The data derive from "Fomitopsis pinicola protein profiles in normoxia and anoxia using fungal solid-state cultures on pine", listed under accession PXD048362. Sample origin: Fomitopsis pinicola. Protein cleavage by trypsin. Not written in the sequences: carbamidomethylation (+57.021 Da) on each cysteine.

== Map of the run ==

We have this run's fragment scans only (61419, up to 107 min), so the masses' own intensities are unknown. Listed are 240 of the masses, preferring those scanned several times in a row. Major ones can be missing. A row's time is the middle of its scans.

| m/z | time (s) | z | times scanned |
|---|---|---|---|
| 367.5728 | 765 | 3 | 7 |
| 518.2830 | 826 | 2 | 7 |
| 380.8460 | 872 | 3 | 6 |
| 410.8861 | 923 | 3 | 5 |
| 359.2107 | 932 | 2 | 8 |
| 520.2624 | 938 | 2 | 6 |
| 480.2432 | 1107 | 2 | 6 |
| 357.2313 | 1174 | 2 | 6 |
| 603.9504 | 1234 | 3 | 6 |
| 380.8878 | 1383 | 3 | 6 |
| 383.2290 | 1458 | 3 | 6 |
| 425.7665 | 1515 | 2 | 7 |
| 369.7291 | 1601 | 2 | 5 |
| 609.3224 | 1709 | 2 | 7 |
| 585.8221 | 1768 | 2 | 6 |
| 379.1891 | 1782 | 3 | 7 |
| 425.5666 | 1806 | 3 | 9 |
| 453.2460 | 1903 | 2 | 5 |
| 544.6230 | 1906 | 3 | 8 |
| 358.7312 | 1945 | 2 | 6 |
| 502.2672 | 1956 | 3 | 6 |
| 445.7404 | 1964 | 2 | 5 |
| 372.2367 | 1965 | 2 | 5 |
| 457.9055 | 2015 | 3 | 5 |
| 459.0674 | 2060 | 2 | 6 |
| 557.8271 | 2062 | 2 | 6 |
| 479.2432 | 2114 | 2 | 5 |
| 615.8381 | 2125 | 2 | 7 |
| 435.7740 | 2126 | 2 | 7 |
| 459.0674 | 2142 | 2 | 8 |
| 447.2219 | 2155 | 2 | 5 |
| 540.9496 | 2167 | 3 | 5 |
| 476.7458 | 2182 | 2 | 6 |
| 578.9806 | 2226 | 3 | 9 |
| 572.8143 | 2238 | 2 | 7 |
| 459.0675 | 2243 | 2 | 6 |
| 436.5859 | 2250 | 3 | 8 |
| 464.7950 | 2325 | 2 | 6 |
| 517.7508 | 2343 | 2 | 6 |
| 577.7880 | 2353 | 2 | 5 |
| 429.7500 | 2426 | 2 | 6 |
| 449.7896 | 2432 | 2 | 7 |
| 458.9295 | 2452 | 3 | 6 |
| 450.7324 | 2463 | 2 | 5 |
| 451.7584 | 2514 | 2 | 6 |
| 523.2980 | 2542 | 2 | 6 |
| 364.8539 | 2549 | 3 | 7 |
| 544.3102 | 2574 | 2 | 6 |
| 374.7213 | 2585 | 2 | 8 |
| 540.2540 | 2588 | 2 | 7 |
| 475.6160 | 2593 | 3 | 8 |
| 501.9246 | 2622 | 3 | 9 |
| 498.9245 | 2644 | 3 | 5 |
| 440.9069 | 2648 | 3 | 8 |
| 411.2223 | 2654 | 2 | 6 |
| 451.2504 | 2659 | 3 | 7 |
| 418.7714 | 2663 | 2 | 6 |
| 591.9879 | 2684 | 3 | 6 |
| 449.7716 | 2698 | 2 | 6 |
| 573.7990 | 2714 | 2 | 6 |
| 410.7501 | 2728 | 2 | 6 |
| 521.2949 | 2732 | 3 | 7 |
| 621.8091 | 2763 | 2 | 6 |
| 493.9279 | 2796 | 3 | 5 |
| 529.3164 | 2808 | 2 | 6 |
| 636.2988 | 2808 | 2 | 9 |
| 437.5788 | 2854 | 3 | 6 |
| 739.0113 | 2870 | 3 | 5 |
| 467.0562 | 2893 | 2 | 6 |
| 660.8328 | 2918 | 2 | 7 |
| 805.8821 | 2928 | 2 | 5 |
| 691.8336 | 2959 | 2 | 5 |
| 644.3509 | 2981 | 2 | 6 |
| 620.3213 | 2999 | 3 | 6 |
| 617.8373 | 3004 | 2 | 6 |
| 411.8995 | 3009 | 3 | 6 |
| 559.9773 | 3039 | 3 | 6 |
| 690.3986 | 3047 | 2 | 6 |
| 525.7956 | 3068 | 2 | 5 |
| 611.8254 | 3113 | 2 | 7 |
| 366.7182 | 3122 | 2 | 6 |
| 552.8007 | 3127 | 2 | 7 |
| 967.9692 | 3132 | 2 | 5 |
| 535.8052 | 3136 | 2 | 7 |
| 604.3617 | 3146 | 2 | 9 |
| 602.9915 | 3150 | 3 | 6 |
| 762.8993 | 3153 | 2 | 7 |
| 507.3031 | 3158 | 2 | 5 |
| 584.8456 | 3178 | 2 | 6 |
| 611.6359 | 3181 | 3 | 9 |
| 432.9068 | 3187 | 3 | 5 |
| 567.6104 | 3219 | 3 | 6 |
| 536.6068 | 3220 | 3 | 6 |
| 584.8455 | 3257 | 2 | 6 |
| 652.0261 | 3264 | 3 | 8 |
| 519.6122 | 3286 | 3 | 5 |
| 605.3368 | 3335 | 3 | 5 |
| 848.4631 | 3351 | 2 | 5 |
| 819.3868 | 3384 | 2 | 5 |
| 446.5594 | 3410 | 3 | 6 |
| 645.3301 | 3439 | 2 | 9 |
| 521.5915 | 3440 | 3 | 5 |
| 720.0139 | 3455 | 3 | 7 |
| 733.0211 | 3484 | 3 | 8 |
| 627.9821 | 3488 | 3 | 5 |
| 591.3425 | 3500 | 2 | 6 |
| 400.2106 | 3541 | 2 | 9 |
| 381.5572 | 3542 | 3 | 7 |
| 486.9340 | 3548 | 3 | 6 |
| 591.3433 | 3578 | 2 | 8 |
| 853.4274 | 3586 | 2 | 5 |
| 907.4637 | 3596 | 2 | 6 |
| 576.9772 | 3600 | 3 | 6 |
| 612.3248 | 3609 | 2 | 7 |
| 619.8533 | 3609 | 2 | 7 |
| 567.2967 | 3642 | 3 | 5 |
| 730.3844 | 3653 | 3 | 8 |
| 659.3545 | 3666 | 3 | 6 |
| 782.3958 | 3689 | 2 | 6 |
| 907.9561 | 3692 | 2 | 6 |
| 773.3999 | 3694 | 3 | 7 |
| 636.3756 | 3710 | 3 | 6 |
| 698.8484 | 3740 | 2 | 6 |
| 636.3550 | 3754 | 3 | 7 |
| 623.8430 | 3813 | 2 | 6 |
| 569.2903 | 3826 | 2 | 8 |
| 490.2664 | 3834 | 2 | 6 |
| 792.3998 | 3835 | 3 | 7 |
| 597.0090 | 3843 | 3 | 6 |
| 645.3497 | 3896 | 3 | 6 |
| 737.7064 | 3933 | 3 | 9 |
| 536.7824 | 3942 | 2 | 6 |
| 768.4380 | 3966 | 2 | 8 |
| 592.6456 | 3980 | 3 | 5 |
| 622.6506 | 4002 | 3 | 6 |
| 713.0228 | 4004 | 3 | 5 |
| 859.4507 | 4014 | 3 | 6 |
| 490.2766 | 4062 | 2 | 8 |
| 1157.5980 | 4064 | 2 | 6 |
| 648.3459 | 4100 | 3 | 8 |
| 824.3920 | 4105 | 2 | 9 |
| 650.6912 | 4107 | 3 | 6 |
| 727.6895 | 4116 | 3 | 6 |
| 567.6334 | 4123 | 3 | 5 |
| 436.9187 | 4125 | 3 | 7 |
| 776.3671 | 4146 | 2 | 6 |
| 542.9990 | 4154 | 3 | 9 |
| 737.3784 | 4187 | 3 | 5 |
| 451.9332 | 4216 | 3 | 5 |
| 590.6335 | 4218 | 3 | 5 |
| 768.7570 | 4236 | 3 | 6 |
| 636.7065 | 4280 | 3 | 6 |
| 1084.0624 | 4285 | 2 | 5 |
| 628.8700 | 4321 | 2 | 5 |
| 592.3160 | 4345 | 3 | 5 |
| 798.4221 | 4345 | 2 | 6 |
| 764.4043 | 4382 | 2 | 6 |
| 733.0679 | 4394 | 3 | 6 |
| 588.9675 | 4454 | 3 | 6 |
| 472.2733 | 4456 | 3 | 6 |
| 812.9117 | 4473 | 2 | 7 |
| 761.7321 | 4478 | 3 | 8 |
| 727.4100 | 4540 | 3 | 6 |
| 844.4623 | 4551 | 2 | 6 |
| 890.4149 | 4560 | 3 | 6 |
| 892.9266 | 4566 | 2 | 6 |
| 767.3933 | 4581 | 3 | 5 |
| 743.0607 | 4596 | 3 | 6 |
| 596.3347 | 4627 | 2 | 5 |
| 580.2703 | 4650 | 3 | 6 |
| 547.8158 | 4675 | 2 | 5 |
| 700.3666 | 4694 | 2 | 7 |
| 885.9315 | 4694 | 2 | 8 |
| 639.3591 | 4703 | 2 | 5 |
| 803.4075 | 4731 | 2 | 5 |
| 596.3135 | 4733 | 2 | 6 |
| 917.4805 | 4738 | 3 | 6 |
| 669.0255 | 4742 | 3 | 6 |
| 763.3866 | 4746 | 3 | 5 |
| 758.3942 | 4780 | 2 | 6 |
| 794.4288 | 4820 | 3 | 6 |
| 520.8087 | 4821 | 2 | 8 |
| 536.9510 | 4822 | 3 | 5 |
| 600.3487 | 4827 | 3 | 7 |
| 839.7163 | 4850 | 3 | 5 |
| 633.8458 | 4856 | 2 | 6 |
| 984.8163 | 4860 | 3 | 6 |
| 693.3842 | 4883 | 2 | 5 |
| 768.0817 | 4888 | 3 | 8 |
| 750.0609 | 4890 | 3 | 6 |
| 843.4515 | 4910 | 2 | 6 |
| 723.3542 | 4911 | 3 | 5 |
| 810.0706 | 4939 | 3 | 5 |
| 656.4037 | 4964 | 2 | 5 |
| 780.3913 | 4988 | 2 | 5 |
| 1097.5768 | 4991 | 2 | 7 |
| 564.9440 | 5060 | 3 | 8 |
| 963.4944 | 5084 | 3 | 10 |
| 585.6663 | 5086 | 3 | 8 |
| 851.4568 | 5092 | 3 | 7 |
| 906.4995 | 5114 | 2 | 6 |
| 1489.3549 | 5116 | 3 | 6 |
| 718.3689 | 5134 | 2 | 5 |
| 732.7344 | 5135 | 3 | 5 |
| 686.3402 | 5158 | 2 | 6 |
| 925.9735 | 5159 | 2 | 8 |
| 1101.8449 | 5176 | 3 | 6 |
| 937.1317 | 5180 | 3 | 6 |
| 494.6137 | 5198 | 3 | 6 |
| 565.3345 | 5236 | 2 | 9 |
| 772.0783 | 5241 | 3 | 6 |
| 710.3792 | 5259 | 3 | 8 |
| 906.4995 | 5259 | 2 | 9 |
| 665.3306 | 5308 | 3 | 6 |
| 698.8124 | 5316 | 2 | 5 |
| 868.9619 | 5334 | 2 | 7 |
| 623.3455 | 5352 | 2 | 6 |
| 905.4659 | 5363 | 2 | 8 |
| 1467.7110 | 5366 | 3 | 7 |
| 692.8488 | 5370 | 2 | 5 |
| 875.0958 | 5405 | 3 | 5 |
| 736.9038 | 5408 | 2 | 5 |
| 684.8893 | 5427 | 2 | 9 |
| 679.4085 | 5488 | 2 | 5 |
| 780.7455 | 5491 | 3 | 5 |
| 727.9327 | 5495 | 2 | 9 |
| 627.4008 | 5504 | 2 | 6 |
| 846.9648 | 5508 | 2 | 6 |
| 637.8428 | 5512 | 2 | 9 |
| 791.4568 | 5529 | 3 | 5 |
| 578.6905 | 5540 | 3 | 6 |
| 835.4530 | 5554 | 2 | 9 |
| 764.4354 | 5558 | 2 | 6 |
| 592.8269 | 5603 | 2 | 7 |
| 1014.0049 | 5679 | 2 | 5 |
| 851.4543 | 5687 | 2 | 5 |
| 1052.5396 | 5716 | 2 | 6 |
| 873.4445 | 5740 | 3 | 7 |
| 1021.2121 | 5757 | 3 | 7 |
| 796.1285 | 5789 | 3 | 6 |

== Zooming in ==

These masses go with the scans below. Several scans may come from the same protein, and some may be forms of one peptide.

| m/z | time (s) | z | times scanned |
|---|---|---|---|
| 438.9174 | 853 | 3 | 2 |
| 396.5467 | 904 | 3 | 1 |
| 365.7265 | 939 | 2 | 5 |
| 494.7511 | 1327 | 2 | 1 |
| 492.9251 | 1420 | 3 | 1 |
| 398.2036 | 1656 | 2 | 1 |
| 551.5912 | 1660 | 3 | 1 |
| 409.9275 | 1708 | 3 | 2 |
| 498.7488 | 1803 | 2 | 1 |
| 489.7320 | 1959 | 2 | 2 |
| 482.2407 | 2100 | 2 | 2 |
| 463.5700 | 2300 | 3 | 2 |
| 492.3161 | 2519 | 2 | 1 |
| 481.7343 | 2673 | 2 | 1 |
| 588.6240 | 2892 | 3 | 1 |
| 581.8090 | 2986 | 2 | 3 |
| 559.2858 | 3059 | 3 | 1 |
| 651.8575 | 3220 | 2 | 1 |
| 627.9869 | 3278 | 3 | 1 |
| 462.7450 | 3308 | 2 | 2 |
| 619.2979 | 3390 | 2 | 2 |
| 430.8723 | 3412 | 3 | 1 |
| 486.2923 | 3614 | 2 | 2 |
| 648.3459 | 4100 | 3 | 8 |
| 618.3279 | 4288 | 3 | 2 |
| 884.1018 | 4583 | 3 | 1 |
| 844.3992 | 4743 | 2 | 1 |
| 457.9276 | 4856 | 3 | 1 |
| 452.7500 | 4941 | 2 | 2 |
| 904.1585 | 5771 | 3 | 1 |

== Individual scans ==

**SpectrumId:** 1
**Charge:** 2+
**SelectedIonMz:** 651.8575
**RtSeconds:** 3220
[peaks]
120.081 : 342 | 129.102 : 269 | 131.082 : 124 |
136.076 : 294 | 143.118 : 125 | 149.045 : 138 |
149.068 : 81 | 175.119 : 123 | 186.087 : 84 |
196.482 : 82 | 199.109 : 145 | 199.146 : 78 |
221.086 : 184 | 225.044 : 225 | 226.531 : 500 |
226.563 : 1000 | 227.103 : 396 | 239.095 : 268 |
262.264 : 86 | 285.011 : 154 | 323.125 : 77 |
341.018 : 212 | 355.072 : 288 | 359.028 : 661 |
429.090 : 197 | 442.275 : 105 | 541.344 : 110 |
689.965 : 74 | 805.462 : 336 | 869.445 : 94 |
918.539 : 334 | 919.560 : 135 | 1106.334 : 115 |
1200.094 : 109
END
Ranked matches:
1) GTPEITYVPAVR (0.90)
Fragment annotation:
* 131.082 = a2
* 136.076 = Imm-Y
* 175.119 = y1
* 442.275 = y4
* 541.344 = y5
* 805.462 = y7
* 918.539 = y8

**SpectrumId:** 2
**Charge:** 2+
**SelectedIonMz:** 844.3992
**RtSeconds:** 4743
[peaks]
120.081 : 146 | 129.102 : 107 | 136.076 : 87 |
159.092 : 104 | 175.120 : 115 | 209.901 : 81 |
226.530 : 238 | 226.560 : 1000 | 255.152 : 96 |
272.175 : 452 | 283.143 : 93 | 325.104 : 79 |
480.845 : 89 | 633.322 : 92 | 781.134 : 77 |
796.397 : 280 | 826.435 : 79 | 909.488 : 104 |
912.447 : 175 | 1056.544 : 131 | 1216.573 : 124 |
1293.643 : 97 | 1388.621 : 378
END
Ranked matches:
1) WIGDCFIYTTAANR (0.99)
Fragment annotation:
* 120.081 = Imm-F
* 136.076 = Imm-Y
* 159.092 = Imm-W
* 175.120 = y1
* 272.175 = a2
* 633.322 = y6
* 796.397 = y7
* 909.488 = y8
* 1056.544 = y9
* 1216.573 = y10
* 1388.621 = y12

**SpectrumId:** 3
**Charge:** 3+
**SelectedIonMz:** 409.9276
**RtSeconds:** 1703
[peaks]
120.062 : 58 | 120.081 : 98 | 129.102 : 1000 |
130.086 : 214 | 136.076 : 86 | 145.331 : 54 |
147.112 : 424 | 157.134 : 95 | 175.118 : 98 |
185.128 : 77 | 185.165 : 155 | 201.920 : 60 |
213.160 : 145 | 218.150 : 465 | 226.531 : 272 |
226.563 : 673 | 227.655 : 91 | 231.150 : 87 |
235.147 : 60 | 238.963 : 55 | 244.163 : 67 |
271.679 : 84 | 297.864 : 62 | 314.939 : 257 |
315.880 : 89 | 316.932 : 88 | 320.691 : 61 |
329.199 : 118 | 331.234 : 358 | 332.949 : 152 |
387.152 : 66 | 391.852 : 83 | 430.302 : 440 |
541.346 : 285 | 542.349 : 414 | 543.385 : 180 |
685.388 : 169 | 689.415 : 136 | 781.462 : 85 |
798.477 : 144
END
Ranked matches:
1) KKELDALVIAK (0.50)
2) KKELDALVLAK (0.50)
The sequence fits with Ile and with Leu.
Fragment annotation for the leading candidate:
* 129.102 = b2 2+
* 130.086 = y1-NH3
* 147.112 = y1
* 157.134 = internal AL-CO
* 185.128 = internal AL
* 185.165 = internal LV-CO
* 213.160 = internal LV
* 218.150 = y2
* 331.234 = y3
* 430.302 = y4
* 543.385 = y5
* 685.388 = b6
* 798.477 = b7

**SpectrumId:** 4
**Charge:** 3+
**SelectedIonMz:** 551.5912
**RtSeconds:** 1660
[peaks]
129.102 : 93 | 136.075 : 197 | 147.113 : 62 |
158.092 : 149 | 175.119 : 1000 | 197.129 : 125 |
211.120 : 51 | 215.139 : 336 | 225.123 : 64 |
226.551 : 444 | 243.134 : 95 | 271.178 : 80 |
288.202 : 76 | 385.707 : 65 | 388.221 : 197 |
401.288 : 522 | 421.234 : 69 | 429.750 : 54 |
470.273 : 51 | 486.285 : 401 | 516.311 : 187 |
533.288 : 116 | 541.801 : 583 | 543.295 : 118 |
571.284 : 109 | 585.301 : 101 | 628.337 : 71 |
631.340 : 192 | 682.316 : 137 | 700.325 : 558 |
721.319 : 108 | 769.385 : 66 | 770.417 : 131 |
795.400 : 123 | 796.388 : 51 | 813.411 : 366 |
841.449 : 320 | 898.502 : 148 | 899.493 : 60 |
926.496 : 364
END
Ranked matches:
1) LGRDEPTYSMDPSGK (0.90)
Fragment annotation:
* 129.102 = y1-H2O
* 136.075 = Imm-Y
* 147.113 = y1
* 388.221 = y4
* 571.284 = b5
* 721.319 = y7
* 769.385 = b7

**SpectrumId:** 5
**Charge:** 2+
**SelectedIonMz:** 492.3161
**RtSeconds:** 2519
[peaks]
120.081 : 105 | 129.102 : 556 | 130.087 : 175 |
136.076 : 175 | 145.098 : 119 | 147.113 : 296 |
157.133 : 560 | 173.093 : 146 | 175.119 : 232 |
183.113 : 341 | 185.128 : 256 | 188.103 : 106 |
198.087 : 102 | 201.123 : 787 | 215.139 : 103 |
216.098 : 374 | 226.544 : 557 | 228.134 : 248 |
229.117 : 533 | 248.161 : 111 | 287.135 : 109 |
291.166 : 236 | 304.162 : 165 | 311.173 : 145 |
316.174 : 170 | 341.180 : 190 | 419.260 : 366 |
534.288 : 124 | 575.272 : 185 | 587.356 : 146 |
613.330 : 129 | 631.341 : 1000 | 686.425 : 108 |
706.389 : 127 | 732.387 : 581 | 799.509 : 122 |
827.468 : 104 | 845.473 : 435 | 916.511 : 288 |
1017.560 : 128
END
Ranked matches:
1) IALVVQNVK (0.98)
Fragment annotation:
* 129.102 = y1-H2O
* 130.087 = y1-NH3
* 147.113 = y1
* 157.133 = a2
* 185.128 = b2
* 587.356 = y5
* 686.425 = y6
* 799.509 = y7

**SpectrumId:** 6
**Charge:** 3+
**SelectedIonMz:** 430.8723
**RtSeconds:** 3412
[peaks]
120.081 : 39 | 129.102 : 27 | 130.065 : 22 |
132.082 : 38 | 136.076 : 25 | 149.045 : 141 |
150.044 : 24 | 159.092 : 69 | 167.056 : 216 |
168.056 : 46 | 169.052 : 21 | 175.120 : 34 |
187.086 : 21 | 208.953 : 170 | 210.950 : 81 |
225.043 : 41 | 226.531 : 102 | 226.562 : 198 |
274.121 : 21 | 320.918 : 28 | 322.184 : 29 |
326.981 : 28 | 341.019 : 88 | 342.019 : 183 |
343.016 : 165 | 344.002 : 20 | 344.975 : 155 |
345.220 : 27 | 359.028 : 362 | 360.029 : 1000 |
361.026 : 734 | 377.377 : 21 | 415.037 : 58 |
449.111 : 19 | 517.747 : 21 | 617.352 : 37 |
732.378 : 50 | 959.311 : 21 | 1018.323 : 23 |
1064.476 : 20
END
Ranked matches:
1) AWDWDKQWR (0.55)
Fragment annotation:
* 159.092 = Imm-W
* 175.120 = y1
* 617.352 = y4
* 732.378 = y5

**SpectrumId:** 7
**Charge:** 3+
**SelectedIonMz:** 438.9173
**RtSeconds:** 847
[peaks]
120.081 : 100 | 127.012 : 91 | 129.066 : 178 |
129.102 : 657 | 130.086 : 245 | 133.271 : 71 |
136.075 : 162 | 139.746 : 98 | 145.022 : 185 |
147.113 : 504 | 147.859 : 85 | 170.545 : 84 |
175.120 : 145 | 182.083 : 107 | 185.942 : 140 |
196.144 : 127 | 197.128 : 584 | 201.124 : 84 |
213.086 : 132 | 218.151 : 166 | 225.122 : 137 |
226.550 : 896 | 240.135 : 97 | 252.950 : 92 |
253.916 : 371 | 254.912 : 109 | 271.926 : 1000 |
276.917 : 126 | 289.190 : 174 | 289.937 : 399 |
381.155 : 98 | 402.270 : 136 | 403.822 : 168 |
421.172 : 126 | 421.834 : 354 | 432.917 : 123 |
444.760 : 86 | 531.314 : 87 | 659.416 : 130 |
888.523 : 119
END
Ranked matches:
1) QINATQKEIAAK (0.99)
Fragment annotation:
* 129.102 = y1-H2O
* 130.086 = y1-NH3
* 147.113 = y1
* 201.124 = y2-NH3
* 218.151 = y2
* 225.122 = b2-NH3
* 289.190 = y3
* 402.270 = y4
* 432.917 = parent-H2O 3+
* 444.760 = y8 2+
* 531.314 = y5
* 659.416 = y6
* 888.523 = y8

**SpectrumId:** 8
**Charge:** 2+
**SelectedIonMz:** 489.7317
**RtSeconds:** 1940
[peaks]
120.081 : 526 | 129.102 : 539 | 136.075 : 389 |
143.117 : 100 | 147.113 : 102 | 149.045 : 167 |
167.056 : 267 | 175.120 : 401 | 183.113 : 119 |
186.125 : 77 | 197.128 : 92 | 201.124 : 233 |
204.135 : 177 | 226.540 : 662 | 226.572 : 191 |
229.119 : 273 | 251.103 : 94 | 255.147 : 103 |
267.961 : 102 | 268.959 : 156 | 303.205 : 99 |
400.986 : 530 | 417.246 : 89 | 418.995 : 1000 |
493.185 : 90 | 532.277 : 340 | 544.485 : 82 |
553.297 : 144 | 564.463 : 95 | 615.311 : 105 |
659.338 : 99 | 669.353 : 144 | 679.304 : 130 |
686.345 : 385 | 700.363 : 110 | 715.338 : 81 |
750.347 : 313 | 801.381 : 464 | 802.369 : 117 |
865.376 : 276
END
Ranked matches:
1) LDAM(ox)DLER (0.99)
Fragment annotation:
* 175.120 = y1
* 201.124 = a2
* 229.119 = b2
* 417.246 = y3
* 532.277 = y4
* 615.311 = y5-CH4SO
* 679.304 = y5
* 686.345 = y6-CH4SO
* 750.347 = y6
* 801.381 = y7-CH4SO
* 865.376 = y7

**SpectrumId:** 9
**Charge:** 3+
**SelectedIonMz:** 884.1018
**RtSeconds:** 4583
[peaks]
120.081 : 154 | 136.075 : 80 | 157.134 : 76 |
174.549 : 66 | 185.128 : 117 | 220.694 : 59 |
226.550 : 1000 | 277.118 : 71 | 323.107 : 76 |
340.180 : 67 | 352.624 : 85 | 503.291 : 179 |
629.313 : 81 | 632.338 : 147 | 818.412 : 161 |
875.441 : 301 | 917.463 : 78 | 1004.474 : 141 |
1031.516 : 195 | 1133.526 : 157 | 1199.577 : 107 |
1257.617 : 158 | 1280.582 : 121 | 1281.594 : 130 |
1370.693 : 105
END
Ranked matches:
1) LAAAVAHPGENPELFEEGWEGALSR (0.90)
Fragment annotation:
* 120.081 = Imm-F
* 157.134 = a2
* 185.128 = b2
* 277.118 = internal FE
* 503.291 = y5
* 629.313 = b13 2+
* 632.338 = y6
* 818.412 = y7
* 875.441 = y8
* 1004.474 = y9
* 1031.516 = b11
* 1133.526 = y10
* 1257.617 = b13
* 1280.582 = y11
* 1281.594 = y11 isotope
* 1370.693 = b14

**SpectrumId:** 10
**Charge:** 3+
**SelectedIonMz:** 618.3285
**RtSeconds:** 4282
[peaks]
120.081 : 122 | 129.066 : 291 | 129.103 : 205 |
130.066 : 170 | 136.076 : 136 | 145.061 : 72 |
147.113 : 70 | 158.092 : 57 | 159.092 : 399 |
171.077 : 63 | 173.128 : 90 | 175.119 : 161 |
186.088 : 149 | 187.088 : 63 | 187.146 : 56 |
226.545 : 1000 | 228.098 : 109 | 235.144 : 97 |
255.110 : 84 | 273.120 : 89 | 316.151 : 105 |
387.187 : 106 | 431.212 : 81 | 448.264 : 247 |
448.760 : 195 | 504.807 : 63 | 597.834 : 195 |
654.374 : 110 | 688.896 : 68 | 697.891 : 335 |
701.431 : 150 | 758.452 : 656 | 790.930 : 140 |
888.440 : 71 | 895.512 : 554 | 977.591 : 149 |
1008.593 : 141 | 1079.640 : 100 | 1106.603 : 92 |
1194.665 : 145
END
Ranked matches:
1) GAGSWSIDALHGGTLLAAR (0.99)
Fragment annotation:
* 129.066 = b2
* 145.061 = internal GS
* 158.092 = a3
* 159.092 = Imm-W
* 175.119 = y1
* 186.088 = b3
* 255.110 = b4-H2O
* 273.120 = b4
* 316.151 = internal SID
* 387.187 = internal SIDA
* 448.264 = y9 2+
* 504.807 = y10 2+
* 597.834 = y12 2+
* 654.374 = y13 2+
* 688.896 = y14-H2O 2+
* 697.891 = y14 2+
* 701.431 = y7
* 758.452 = y8
* 790.930 = y15 2+
* 895.512 = y9
* 1008.593 = y10
* 1079.640 = y11
* 1194.665 = y12

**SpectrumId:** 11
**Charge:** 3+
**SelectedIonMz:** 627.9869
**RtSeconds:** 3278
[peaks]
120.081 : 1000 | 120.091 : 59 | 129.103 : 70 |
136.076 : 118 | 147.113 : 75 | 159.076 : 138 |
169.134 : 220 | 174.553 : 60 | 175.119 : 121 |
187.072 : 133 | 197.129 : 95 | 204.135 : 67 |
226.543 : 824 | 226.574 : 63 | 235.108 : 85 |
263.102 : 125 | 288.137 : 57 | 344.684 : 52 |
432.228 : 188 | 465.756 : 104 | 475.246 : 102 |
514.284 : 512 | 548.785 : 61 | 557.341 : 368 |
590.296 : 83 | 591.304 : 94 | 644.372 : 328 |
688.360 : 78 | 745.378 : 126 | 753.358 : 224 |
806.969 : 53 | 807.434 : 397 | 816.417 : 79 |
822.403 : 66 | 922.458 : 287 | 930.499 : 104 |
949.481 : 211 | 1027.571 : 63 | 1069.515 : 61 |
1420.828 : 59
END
Ranked matches:
1) ASVLAAHGDPFAGPSTLDR (0.90)
Fragment annotation:
* 120.081 = Imm-F
* 159.076 = b2
* 175.119 = y1
* 344.684 = y6 2+
* 591.304 = y5
* 688.360 = y6
* 745.378 = y7
* 816.417 = y8
* 822.403 = b9
Further peaks fit a co-eluting peptide: TGFPVYSAPMGK, charge 2, m/z 627.81; its peaks: y1 147.113, y2 204.135, y4 432.228, y6 590.296, y7 753.358, y9 949.481

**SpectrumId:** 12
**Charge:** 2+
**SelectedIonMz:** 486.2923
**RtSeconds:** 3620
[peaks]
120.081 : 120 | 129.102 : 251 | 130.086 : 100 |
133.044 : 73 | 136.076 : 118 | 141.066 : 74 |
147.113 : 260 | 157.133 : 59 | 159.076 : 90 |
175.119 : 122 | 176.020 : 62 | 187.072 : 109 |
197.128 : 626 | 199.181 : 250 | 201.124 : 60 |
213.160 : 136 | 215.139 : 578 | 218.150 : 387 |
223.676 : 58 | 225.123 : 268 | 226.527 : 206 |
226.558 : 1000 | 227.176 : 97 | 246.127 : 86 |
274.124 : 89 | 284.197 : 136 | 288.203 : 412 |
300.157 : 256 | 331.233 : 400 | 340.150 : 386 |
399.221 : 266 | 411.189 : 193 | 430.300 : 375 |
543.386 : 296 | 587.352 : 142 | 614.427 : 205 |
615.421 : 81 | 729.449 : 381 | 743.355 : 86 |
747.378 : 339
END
Ranked matches:
1) ELDALVIAK (0.50)
2) ELDALVLAK (0.50)
The sequence fits with Ile and with Leu.
Fragment annotation for the leading candidate:
* 129.102 = y1-H2O
* 130.086 = y1-NH3
* 147.113 = y1
* 159.076 = internal DA-CO
* 187.072 = internal DA
* 201.124 = y2-NH3
* 213.160 = internal LV
* 215.139 = a2
* 218.150 = y2
* 225.123 = b2-H2O
* 284.197 = internal ALV
* 300.157 = internal LDA
* 331.233 = y3
* 340.150 = b3-H2O
* 399.221 = internal DALV
* 411.189 = b4-H2O
* 430.300 = y4
* 543.386 = y5
* 614.427 = y6
* 729.449 = y7

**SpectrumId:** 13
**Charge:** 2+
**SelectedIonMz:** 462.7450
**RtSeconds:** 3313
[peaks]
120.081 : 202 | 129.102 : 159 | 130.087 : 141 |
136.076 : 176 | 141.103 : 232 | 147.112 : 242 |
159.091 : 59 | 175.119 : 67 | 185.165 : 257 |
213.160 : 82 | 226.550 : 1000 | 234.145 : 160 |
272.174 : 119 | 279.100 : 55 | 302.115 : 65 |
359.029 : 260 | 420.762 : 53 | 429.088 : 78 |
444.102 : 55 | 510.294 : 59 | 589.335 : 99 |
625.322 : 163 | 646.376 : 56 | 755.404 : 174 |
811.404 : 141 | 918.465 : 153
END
Ranked matches:
1) IWDYLSK (0.99)
Fragment annotation:
* 129.102 = y1-H2O
* 130.087 = y1-NH3
* 136.076 = Imm-Y
* 147.112 = y1
* 159.091 = Imm-W
* 234.145 = y2
* 272.174 = a2
* 510.294 = y4
* 625.322 = y5
* 811.404 = y6

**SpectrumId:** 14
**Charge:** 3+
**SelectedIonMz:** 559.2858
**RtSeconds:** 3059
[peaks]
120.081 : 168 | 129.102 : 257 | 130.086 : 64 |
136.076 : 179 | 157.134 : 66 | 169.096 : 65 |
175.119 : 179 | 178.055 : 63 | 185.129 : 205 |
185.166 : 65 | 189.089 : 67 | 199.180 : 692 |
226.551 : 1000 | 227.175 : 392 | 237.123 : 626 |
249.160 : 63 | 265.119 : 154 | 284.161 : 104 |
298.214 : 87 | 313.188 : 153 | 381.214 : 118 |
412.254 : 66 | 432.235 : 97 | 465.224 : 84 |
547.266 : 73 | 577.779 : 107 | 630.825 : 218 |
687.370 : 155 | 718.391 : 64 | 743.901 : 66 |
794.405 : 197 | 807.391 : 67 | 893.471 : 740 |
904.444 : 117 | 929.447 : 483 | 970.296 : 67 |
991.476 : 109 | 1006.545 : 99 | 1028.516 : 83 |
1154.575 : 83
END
Ranked matches:
1) TYAPSKVPDAVDAWR (0.90)
Fragment annotation:
* 136.076 = Imm-Y
* 175.119 = y1
* 237.123 = a2
* 265.119 = b2
* 313.188 = internal PSK
* 412.254 = internal PSKV
* 432.235 = y3
* 465.224 = y8 2+
* 547.266 = y4
* 929.447 = y8
* 1028.516 = y9

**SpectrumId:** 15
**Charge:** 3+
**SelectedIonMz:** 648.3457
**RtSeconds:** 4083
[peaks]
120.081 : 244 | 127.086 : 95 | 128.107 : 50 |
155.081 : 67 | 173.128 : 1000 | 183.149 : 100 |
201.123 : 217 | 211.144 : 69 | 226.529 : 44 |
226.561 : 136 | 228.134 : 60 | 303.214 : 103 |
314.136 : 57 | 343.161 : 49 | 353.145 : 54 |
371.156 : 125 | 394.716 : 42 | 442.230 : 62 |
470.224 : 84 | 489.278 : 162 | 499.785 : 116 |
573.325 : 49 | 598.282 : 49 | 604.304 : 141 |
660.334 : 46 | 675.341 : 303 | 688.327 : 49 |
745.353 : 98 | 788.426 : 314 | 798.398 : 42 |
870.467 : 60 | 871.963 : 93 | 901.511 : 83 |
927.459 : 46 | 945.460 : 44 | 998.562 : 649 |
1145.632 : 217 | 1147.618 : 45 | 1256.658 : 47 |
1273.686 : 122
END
Ranked matches:
1) GEIALRLAESDLEQDRK (0.60)
Fragment annotation:
* 303.214 = y2
* 394.716 = y6 2+
* 675.341 = y5
* 788.426 = y6
* 870.467 = y15-NH3 2+

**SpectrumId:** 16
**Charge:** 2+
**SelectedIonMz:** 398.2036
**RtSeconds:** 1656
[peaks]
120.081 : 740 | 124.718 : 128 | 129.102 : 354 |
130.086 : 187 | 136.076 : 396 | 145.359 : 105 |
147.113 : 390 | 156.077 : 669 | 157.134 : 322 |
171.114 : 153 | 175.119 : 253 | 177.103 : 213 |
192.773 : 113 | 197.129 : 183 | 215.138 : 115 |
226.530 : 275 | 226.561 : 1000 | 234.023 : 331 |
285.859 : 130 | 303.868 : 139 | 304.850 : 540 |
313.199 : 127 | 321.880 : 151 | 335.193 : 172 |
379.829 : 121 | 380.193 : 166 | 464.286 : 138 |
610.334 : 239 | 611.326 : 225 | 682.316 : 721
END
Ranked matches: no reliable match

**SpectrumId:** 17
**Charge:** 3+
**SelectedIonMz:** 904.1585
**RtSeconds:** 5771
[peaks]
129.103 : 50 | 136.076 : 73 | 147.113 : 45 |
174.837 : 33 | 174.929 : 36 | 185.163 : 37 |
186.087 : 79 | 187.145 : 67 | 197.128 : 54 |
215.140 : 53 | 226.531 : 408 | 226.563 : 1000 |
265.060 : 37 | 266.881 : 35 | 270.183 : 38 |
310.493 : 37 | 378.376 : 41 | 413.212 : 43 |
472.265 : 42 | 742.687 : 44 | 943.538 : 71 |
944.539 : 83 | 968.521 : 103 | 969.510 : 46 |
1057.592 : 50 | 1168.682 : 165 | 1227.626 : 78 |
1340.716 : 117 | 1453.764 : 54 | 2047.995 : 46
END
Ranked matches:
1) GQNNLAFASLLQLGDPKPCVDLLVK (0.30)
2) GQNNLAFASLLQIGDPKPCVDLLVK (0.30)
The sequence fits with Ile and with Leu.
Fragment annotation for the leading candidate:
* 129.103 = y1-H2O
* 147.113 = y1
* 186.087 = b2
* 472.265 = y8 2+
* 943.538 = y8
* 944.539 = y8 isotope
* 1168.682 = y10
* 1340.716 = y12

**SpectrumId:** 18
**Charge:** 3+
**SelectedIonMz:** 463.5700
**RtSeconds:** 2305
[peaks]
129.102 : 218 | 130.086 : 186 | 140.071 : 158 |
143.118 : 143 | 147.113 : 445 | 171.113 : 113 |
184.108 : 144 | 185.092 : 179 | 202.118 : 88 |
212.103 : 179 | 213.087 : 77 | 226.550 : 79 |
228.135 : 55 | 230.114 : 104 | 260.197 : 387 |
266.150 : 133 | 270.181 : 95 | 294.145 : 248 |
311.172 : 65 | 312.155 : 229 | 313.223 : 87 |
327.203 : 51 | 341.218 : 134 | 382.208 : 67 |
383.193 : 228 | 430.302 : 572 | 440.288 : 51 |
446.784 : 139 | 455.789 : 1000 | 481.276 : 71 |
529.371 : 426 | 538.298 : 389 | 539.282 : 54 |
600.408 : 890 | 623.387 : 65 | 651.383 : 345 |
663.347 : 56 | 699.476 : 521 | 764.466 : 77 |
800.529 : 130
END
Ranked matches:
1) VAAFEAHPDYIR (0.60)
Fragment annotation:
* 143.118 = a2
* 171.113 = b2
* 663.347 = y5

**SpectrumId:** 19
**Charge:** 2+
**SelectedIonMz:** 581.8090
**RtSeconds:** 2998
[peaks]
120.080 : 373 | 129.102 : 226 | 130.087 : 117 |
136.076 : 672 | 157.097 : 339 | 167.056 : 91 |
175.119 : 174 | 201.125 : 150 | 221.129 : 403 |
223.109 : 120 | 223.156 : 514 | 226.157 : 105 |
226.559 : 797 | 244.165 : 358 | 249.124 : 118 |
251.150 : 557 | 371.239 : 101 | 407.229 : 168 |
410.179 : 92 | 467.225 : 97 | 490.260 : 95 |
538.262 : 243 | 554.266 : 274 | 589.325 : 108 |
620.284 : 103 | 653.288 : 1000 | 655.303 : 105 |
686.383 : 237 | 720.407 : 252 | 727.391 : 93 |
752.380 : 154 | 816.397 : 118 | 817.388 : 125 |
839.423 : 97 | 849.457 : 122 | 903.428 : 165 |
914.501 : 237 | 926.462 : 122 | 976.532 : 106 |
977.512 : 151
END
Ranked matches:
1) TFEVSEVPVR (0.90)
Fragment annotation:
* 120.080 = Imm-F
* 175.119 = y1
* 221.129 = a2
* 249.124 = b2
* 371.239 = y3
* 686.383 = y6
* 914.501 = y8
Further peaks fit a co-eluting peptide: HITDADVSSYVM(ox)YPK, charge 3, m/z 581.28; its peaks: y2 244.165, b2 251.150, y3 407.229, b4 467.225, b5 538.262, y4 554.266, b6 653.288, y6 816.397, y7 903.428

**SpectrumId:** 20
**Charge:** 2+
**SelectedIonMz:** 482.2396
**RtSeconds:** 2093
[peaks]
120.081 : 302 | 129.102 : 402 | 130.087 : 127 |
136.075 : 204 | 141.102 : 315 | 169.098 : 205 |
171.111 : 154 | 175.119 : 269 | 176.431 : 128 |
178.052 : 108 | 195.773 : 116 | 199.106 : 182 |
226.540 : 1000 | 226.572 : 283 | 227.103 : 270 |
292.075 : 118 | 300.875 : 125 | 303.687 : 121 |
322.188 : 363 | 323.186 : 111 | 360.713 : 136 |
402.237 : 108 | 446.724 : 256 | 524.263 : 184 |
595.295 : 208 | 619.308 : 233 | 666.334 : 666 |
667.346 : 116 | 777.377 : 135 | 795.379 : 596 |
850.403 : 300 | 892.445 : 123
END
Ranked matches:
1) APEAAMFAR (0.99)
Fragment annotation:
* 120.081 = Imm-F
* 141.102 = a2
* 169.098 = b2
* 175.119 = y1
* 199.106 = internal PE-CO
* 227.103 = internal PE
* 446.724 = y8 2+
* 524.263 = y4
* 595.295 = y5
* 666.334 = y6
* 777.377 = y7-H2O
* 795.379 = y7
* 892.445 = y8

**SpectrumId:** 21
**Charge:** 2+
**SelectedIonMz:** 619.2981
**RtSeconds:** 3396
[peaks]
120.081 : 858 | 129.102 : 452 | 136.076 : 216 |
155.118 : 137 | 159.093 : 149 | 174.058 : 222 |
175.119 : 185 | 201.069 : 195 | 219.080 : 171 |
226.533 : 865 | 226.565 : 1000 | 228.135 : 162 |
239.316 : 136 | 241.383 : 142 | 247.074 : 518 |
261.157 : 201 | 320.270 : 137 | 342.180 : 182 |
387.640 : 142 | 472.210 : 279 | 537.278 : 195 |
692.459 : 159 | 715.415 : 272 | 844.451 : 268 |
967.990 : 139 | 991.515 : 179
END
Ranked matches:
1) MDFEINNINK (0.90)
Fragment annotation:
* 120.081 = Imm-F
* 129.102 = y1-H2O
* 219.080 = a2
* 247.074 = b2
* 261.157 = y2
* 715.415 = y6
* 844.451 = y7
* 991.515 = y8

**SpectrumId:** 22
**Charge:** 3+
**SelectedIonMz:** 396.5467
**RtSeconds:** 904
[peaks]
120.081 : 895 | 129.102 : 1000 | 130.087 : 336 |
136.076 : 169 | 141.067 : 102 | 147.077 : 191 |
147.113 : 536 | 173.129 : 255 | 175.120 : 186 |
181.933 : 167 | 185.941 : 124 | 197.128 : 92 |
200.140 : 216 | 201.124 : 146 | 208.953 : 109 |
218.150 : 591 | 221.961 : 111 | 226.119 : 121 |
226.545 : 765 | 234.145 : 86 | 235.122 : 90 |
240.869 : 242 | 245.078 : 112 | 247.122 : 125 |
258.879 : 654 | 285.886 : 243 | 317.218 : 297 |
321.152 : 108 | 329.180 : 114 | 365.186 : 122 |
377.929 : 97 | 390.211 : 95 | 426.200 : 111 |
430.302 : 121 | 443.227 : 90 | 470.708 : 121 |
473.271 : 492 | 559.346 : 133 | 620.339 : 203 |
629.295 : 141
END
Ranked matches:
1) AKENADELVAK (0.99)
Fragment annotation:
* 129.102 = y1-H2O
* 130.087 = y1-NH3
* 147.113 = y1
* 200.140 = b2
* 201.124 = y2-NH3
* 218.150 = y2
* 317.218 = y3
* 329.180 = b3
* 426.200 = b4-NH3
* 430.302 = y4
* 443.227 = b4
* 559.346 = y5
* 629.295 = b6

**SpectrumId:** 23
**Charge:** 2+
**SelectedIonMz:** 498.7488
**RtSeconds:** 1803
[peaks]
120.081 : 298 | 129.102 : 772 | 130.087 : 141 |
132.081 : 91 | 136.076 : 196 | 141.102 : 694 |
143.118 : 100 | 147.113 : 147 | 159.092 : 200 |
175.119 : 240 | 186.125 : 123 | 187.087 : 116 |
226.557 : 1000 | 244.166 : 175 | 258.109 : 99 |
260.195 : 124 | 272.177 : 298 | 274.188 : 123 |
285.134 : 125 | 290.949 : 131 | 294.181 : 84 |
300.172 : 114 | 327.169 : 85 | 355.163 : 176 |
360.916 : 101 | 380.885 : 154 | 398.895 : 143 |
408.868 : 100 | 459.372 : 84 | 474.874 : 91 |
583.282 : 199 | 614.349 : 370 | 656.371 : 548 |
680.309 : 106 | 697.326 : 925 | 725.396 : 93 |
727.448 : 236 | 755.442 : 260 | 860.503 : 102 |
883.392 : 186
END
Ranked matches:
1) LWNSGTYR (0.98)
Fragment annotation:
* 136.076 = Imm-Y
* 159.092 = Imm-W
* 175.119 = y1
* 272.177 = a2
* 300.172 = b2
* 583.282 = y5
* 680.309 = y6-NH3
* 697.326 = y6
* 883.392 = y7

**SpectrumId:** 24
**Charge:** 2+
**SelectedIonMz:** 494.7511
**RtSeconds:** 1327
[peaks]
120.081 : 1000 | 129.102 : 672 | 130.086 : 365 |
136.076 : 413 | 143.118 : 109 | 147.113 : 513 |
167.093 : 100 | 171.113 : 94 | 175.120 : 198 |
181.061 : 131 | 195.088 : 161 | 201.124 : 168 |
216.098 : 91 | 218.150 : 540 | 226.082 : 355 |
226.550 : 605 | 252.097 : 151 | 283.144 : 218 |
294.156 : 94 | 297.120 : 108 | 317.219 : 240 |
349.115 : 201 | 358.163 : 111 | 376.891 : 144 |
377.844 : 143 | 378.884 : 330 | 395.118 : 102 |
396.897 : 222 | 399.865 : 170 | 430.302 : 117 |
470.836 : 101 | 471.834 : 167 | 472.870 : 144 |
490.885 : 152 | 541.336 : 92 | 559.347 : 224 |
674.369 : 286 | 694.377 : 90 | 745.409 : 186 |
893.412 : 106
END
Against scan 22, the neutral mass is about 199.13 Da lighter. The peaks in common include scan 22's y1, y2, y3, y4 and y5.
Ranked matches:
1) ENADELVAK (0.99)
Fragment annotation:
* 129.102 = y1-H2O
* 130.086 = y1-NH3
* 147.113 = y1
* 201.124 = y2-NH3
* 216.098 = a2
* 218.150 = y2
* 226.082 = b2-H2O
* 297.120 = b3-H2O
* 317.219 = y3
* 358.163 = internal DEL
* 430.302 = y4
* 541.336 = y5-H2O
* 559.347 = y5
* 674.369 = y6
* 745.409 = y7

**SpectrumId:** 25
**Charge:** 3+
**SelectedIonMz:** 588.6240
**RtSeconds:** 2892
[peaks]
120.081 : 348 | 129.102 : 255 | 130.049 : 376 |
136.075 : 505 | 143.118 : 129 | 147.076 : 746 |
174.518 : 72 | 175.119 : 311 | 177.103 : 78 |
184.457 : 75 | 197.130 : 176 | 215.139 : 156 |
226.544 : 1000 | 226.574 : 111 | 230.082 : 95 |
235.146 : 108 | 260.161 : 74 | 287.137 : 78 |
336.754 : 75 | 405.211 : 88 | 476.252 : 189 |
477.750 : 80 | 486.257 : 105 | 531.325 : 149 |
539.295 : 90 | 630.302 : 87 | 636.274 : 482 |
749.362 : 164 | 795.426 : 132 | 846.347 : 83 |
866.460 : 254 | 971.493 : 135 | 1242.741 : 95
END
Ranked matches:
1) VYVHMLNGTLCATER (0.90)
Fragment annotation:
* 136.075 = Imm-Y
* 175.119 = y1
* 235.146 = a2
* 287.137 = y2-NH3
* 405.211 = y3
* 476.252 = y4
* 630.302 = b5
* 636.274 = y5
* 749.362 = y6

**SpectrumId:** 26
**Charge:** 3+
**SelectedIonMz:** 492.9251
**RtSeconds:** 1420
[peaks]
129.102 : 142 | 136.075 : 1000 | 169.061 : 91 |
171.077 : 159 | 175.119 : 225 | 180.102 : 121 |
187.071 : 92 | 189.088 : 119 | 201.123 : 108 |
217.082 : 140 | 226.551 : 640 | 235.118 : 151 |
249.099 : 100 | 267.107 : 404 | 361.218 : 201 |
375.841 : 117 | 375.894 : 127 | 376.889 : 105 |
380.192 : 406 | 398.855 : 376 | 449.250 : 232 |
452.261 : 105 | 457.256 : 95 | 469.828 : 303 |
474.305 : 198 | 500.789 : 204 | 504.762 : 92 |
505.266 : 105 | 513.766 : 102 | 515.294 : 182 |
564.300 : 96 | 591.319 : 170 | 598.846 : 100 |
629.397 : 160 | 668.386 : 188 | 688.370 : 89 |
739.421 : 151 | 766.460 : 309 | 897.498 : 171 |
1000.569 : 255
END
Ranked matches:
1) TDIM(ox)PHHEVLLR (0.99)
Fragment annotation:
* 175.119 = y1
* 189.088 = a2
* 217.082 = b2
* 452.261 = y7 2+
* 500.789 = y8 2+
* 629.397 = y5
* 766.460 = y6
* 1000.569 = y8
Further peaks fit a co-eluting peptide: EGYTEGTAGHISVR, charge 3, m/z 492.91; its peaks: b2 187.071, y3 361.218, y4 474.305, y6 668.386, y7 739.421

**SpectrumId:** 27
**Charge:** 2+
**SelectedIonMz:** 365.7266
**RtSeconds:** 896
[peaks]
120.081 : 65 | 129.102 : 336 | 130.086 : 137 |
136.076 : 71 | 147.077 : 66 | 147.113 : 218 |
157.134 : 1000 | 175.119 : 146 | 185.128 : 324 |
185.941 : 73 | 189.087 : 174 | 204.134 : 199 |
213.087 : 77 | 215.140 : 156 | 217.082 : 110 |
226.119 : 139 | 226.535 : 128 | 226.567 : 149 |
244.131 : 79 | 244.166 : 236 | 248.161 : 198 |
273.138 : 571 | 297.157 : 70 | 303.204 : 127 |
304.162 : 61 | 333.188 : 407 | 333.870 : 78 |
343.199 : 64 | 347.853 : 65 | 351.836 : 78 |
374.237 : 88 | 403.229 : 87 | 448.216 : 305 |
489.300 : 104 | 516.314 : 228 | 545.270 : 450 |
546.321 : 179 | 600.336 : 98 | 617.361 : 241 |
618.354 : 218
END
Ranked matches:
1) LAATAVGK (0.99)
Fragment annotation:
* 129.102 = y1-H2O
* 130.086 = y1-NH3
* 147.113 = y1
* 157.134 = a2
* 185.128 = b2
* 204.134 = y2
* 226.119 = internal AAT-H2O
* 244.131 = internal AAT
* 303.204 = y3
* 343.199 = internal ATAV
* 374.237 = y4
* 546.321 = y6
* 600.336 = y7-NH3
* 617.361 = y7

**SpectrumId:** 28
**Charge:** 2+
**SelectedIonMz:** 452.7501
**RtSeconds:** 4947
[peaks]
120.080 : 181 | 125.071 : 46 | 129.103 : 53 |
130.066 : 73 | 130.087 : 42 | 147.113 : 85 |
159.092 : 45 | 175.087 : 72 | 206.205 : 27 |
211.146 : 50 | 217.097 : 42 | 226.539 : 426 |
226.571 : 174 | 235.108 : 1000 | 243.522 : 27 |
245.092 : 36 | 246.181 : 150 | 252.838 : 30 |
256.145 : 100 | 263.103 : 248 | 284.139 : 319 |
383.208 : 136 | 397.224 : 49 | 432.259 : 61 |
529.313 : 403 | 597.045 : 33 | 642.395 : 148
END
Ranked matches:
1) DFLPWVK (0.99)
Fragment annotation:
* 120.080 = Imm-F
* 129.103 = y1-H2O
* 130.087 = y1-NH3
* 147.113 = y1
* 159.092 = Imm-W
* 211.146 = internal LP
* 235.108 = a2
* 245.092 = b2-H2O
* 246.181 = y2
* 256.145 = internal PW-CO
* 263.103 = b2
* 284.139 = internal PW
* 383.208 = internal PWV
* 397.224 = internal LPW
* 432.259 = y3
* 529.313 = y4
* 642.395 = y5

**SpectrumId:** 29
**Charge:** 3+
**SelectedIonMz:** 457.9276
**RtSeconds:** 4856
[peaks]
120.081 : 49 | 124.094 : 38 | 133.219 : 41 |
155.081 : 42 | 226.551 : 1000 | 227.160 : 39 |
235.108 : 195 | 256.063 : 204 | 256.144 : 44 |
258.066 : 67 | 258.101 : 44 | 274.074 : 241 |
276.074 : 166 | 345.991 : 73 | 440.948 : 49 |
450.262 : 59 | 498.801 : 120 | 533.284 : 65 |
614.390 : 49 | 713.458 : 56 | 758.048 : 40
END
Ranked matches:
1) DFLPWVKELPK (0.90)
Fragment annotation:
* 120.081 = Imm-F
* 235.108 = a2
* 450.262 = y7 2+
* 498.801 = y8 2+
* 614.390 = y5
* 713.458 = y6

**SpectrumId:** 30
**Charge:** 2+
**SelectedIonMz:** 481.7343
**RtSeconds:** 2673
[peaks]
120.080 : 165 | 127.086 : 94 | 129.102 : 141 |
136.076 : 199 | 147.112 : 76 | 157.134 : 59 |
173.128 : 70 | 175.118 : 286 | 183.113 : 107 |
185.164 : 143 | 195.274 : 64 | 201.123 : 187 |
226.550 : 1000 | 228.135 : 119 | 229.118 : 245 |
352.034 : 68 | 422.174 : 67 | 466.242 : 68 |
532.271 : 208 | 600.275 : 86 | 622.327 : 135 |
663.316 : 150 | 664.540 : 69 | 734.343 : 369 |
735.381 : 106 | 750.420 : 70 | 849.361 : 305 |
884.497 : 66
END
Compared with scan 8, the neutral mass is about 15.99 Da lighter. Recurring here: scan 8's b2, y1 and y4. Shifted by that mass: scan 8's y5 to 663.316, y6 to 734.343, y7 to 849.361.
Ranked matches:
1) LDAMDLER (0.98)
Fragment annotation:
* 175.118 = y1
* 201.123 = a2
* 229.118 = b2
* 532.271 = y4
* 663.316 = y5
* 734.343 = y6
* 849.361 = y7

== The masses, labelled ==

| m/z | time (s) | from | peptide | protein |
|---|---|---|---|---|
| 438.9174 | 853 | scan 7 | QINATQKEIAAK | serine--tRNA ligase (S8EAI0) |
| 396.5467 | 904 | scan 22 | AKENADELVAK | serine--tRNA ligase (S8EAI0) |
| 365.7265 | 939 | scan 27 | LAATAVGK | Coatomer subunit beta' (S8FRH1) |
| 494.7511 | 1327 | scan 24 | ENADELVAK | serine--tRNA ligase (S8EAI0) |
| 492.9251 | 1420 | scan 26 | TDIM(ox)PHHEVLLR | serine--tRNA ligase (S8EAI0) |
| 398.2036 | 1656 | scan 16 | unknown | - |
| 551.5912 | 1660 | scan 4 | LGRDEPTYSMDPSGK | Coatomer subunit beta' (S8FRH1) |
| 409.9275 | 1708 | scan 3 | KKELDALVIAK (I or L uncertain) | serine--tRNA ligase (S8EAI0) |
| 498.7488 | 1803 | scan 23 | LWNSGTYR | Coatomer subunit beta' (S8FRH1) |
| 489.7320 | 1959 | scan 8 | LDAM(ox)DLER | serine--tRNA ligase (S8EAI0) |
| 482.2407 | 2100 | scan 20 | APEAAMFAR | Coatomer subunit beta' (S8FRH1) |
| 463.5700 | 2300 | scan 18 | VAAFEAHPDYIR (uncertain) | Coatomer subunit beta' (S8FRH1), if the peptide is right |
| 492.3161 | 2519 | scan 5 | IALVVQNVK | Ras GTPase-activating protein (S8EHF4) |
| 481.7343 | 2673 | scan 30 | LDAMDLER | serine--tRNA ligase (S8EAI0) |
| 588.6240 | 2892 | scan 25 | VYVHMLNGTLCATER | serine--tRNA ligase (S8EAI0) |
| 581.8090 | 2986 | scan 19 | TFEVSEVPVR | Coatomer subunit beta' (S8FRH1) |
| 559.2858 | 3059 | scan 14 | TYAPSKVPDAVDAWR | Coatomer subunit beta' (S8FRH1) |
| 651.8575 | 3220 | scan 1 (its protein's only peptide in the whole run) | GTPEITYVPAVR | Cytochrome P450 (S8EXU4) (rests on one peptide) |
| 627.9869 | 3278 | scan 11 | ASVLAAHGDPFAGPSTLDR | Ras GTPase-activating protein (S8EHF4) |
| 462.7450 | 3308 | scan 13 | IWDYLSK | Coatomer subunit beta' (S8FRH1) |
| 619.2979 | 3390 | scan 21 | MDFEINNINK | serine--tRNA ligase (S8EAI0) |
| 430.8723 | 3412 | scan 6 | AWDWDKQWR (uncertain) | Coatomer subunit beta' (S8FRH1), if the peptide is right |
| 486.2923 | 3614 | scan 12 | ELDALVIAK (I or L uncertain) | serine--tRNA ligase (S8EAI0) |
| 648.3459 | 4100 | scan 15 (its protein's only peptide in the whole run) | GEIALRLAESDLEQDRK (uncertain) | Cell morphogenesis protein (A0A165R9V9), if the peptide is right (rests on one peptide) |
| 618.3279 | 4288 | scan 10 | GAGSWSIDALHGGTLLAAR | Coatomer subunit beta' (S8FRH1) |
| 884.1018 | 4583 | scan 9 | LAAAVAHPGENPELFEEGWEGALSR | Coatomer subunit beta' (S8FRH1) |
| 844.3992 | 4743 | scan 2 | WIGDCFIYTTAANR | Coatomer subunit beta' (S8FRH1) |
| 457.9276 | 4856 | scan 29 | DFLPWVKELPK | serine--tRNA ligase (S8EAI0) |
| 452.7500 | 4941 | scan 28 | DFLPWVK | serine--tRNA ligase (S8EAI0) |
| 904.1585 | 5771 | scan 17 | GQNNLAFASLLQLGDPKPCVDLLVK (only a guess) | Coatomer subunit beta' (S8FRH1), if the peptide is right |

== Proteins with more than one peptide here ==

- Scans 2, 4, 9, 10, 13, 14, 19, 20, 23 and 27: 10 peptides of Coatomer subunit beta' (FOMPIDRAFT_159804, S8FRH1, Fomitopsis schrenkii). These scans cover residues 50-59, 211-217, 253-260, 297-311, 426-444, 531-544, 720-727, 756-779 and 790-814 of its 842 residues. Scans 6, 17 and 18 may belong here too.
- Scans 3, 7, 8, 12, 21, 22, 24, 25, 26, 28, 29 and 30: 11 peptides of serine--tRNA ligase (FOMPIDRAFT_1119187, S8EAI0, Fomitopsis schrenkii). These scans cover residues 46-67, 70-91, 145-164, 392-406 and 435-445 of its 452 residues.
- Scans 5 and 11: 2 peptides of Ras GTPase-activating protein (FOMPIDRAFT_1035283, S8EHF4, Fomitopsis schrenkii). These scans cover residues 1241-1249 and 1273-1291 of its 1990 residues.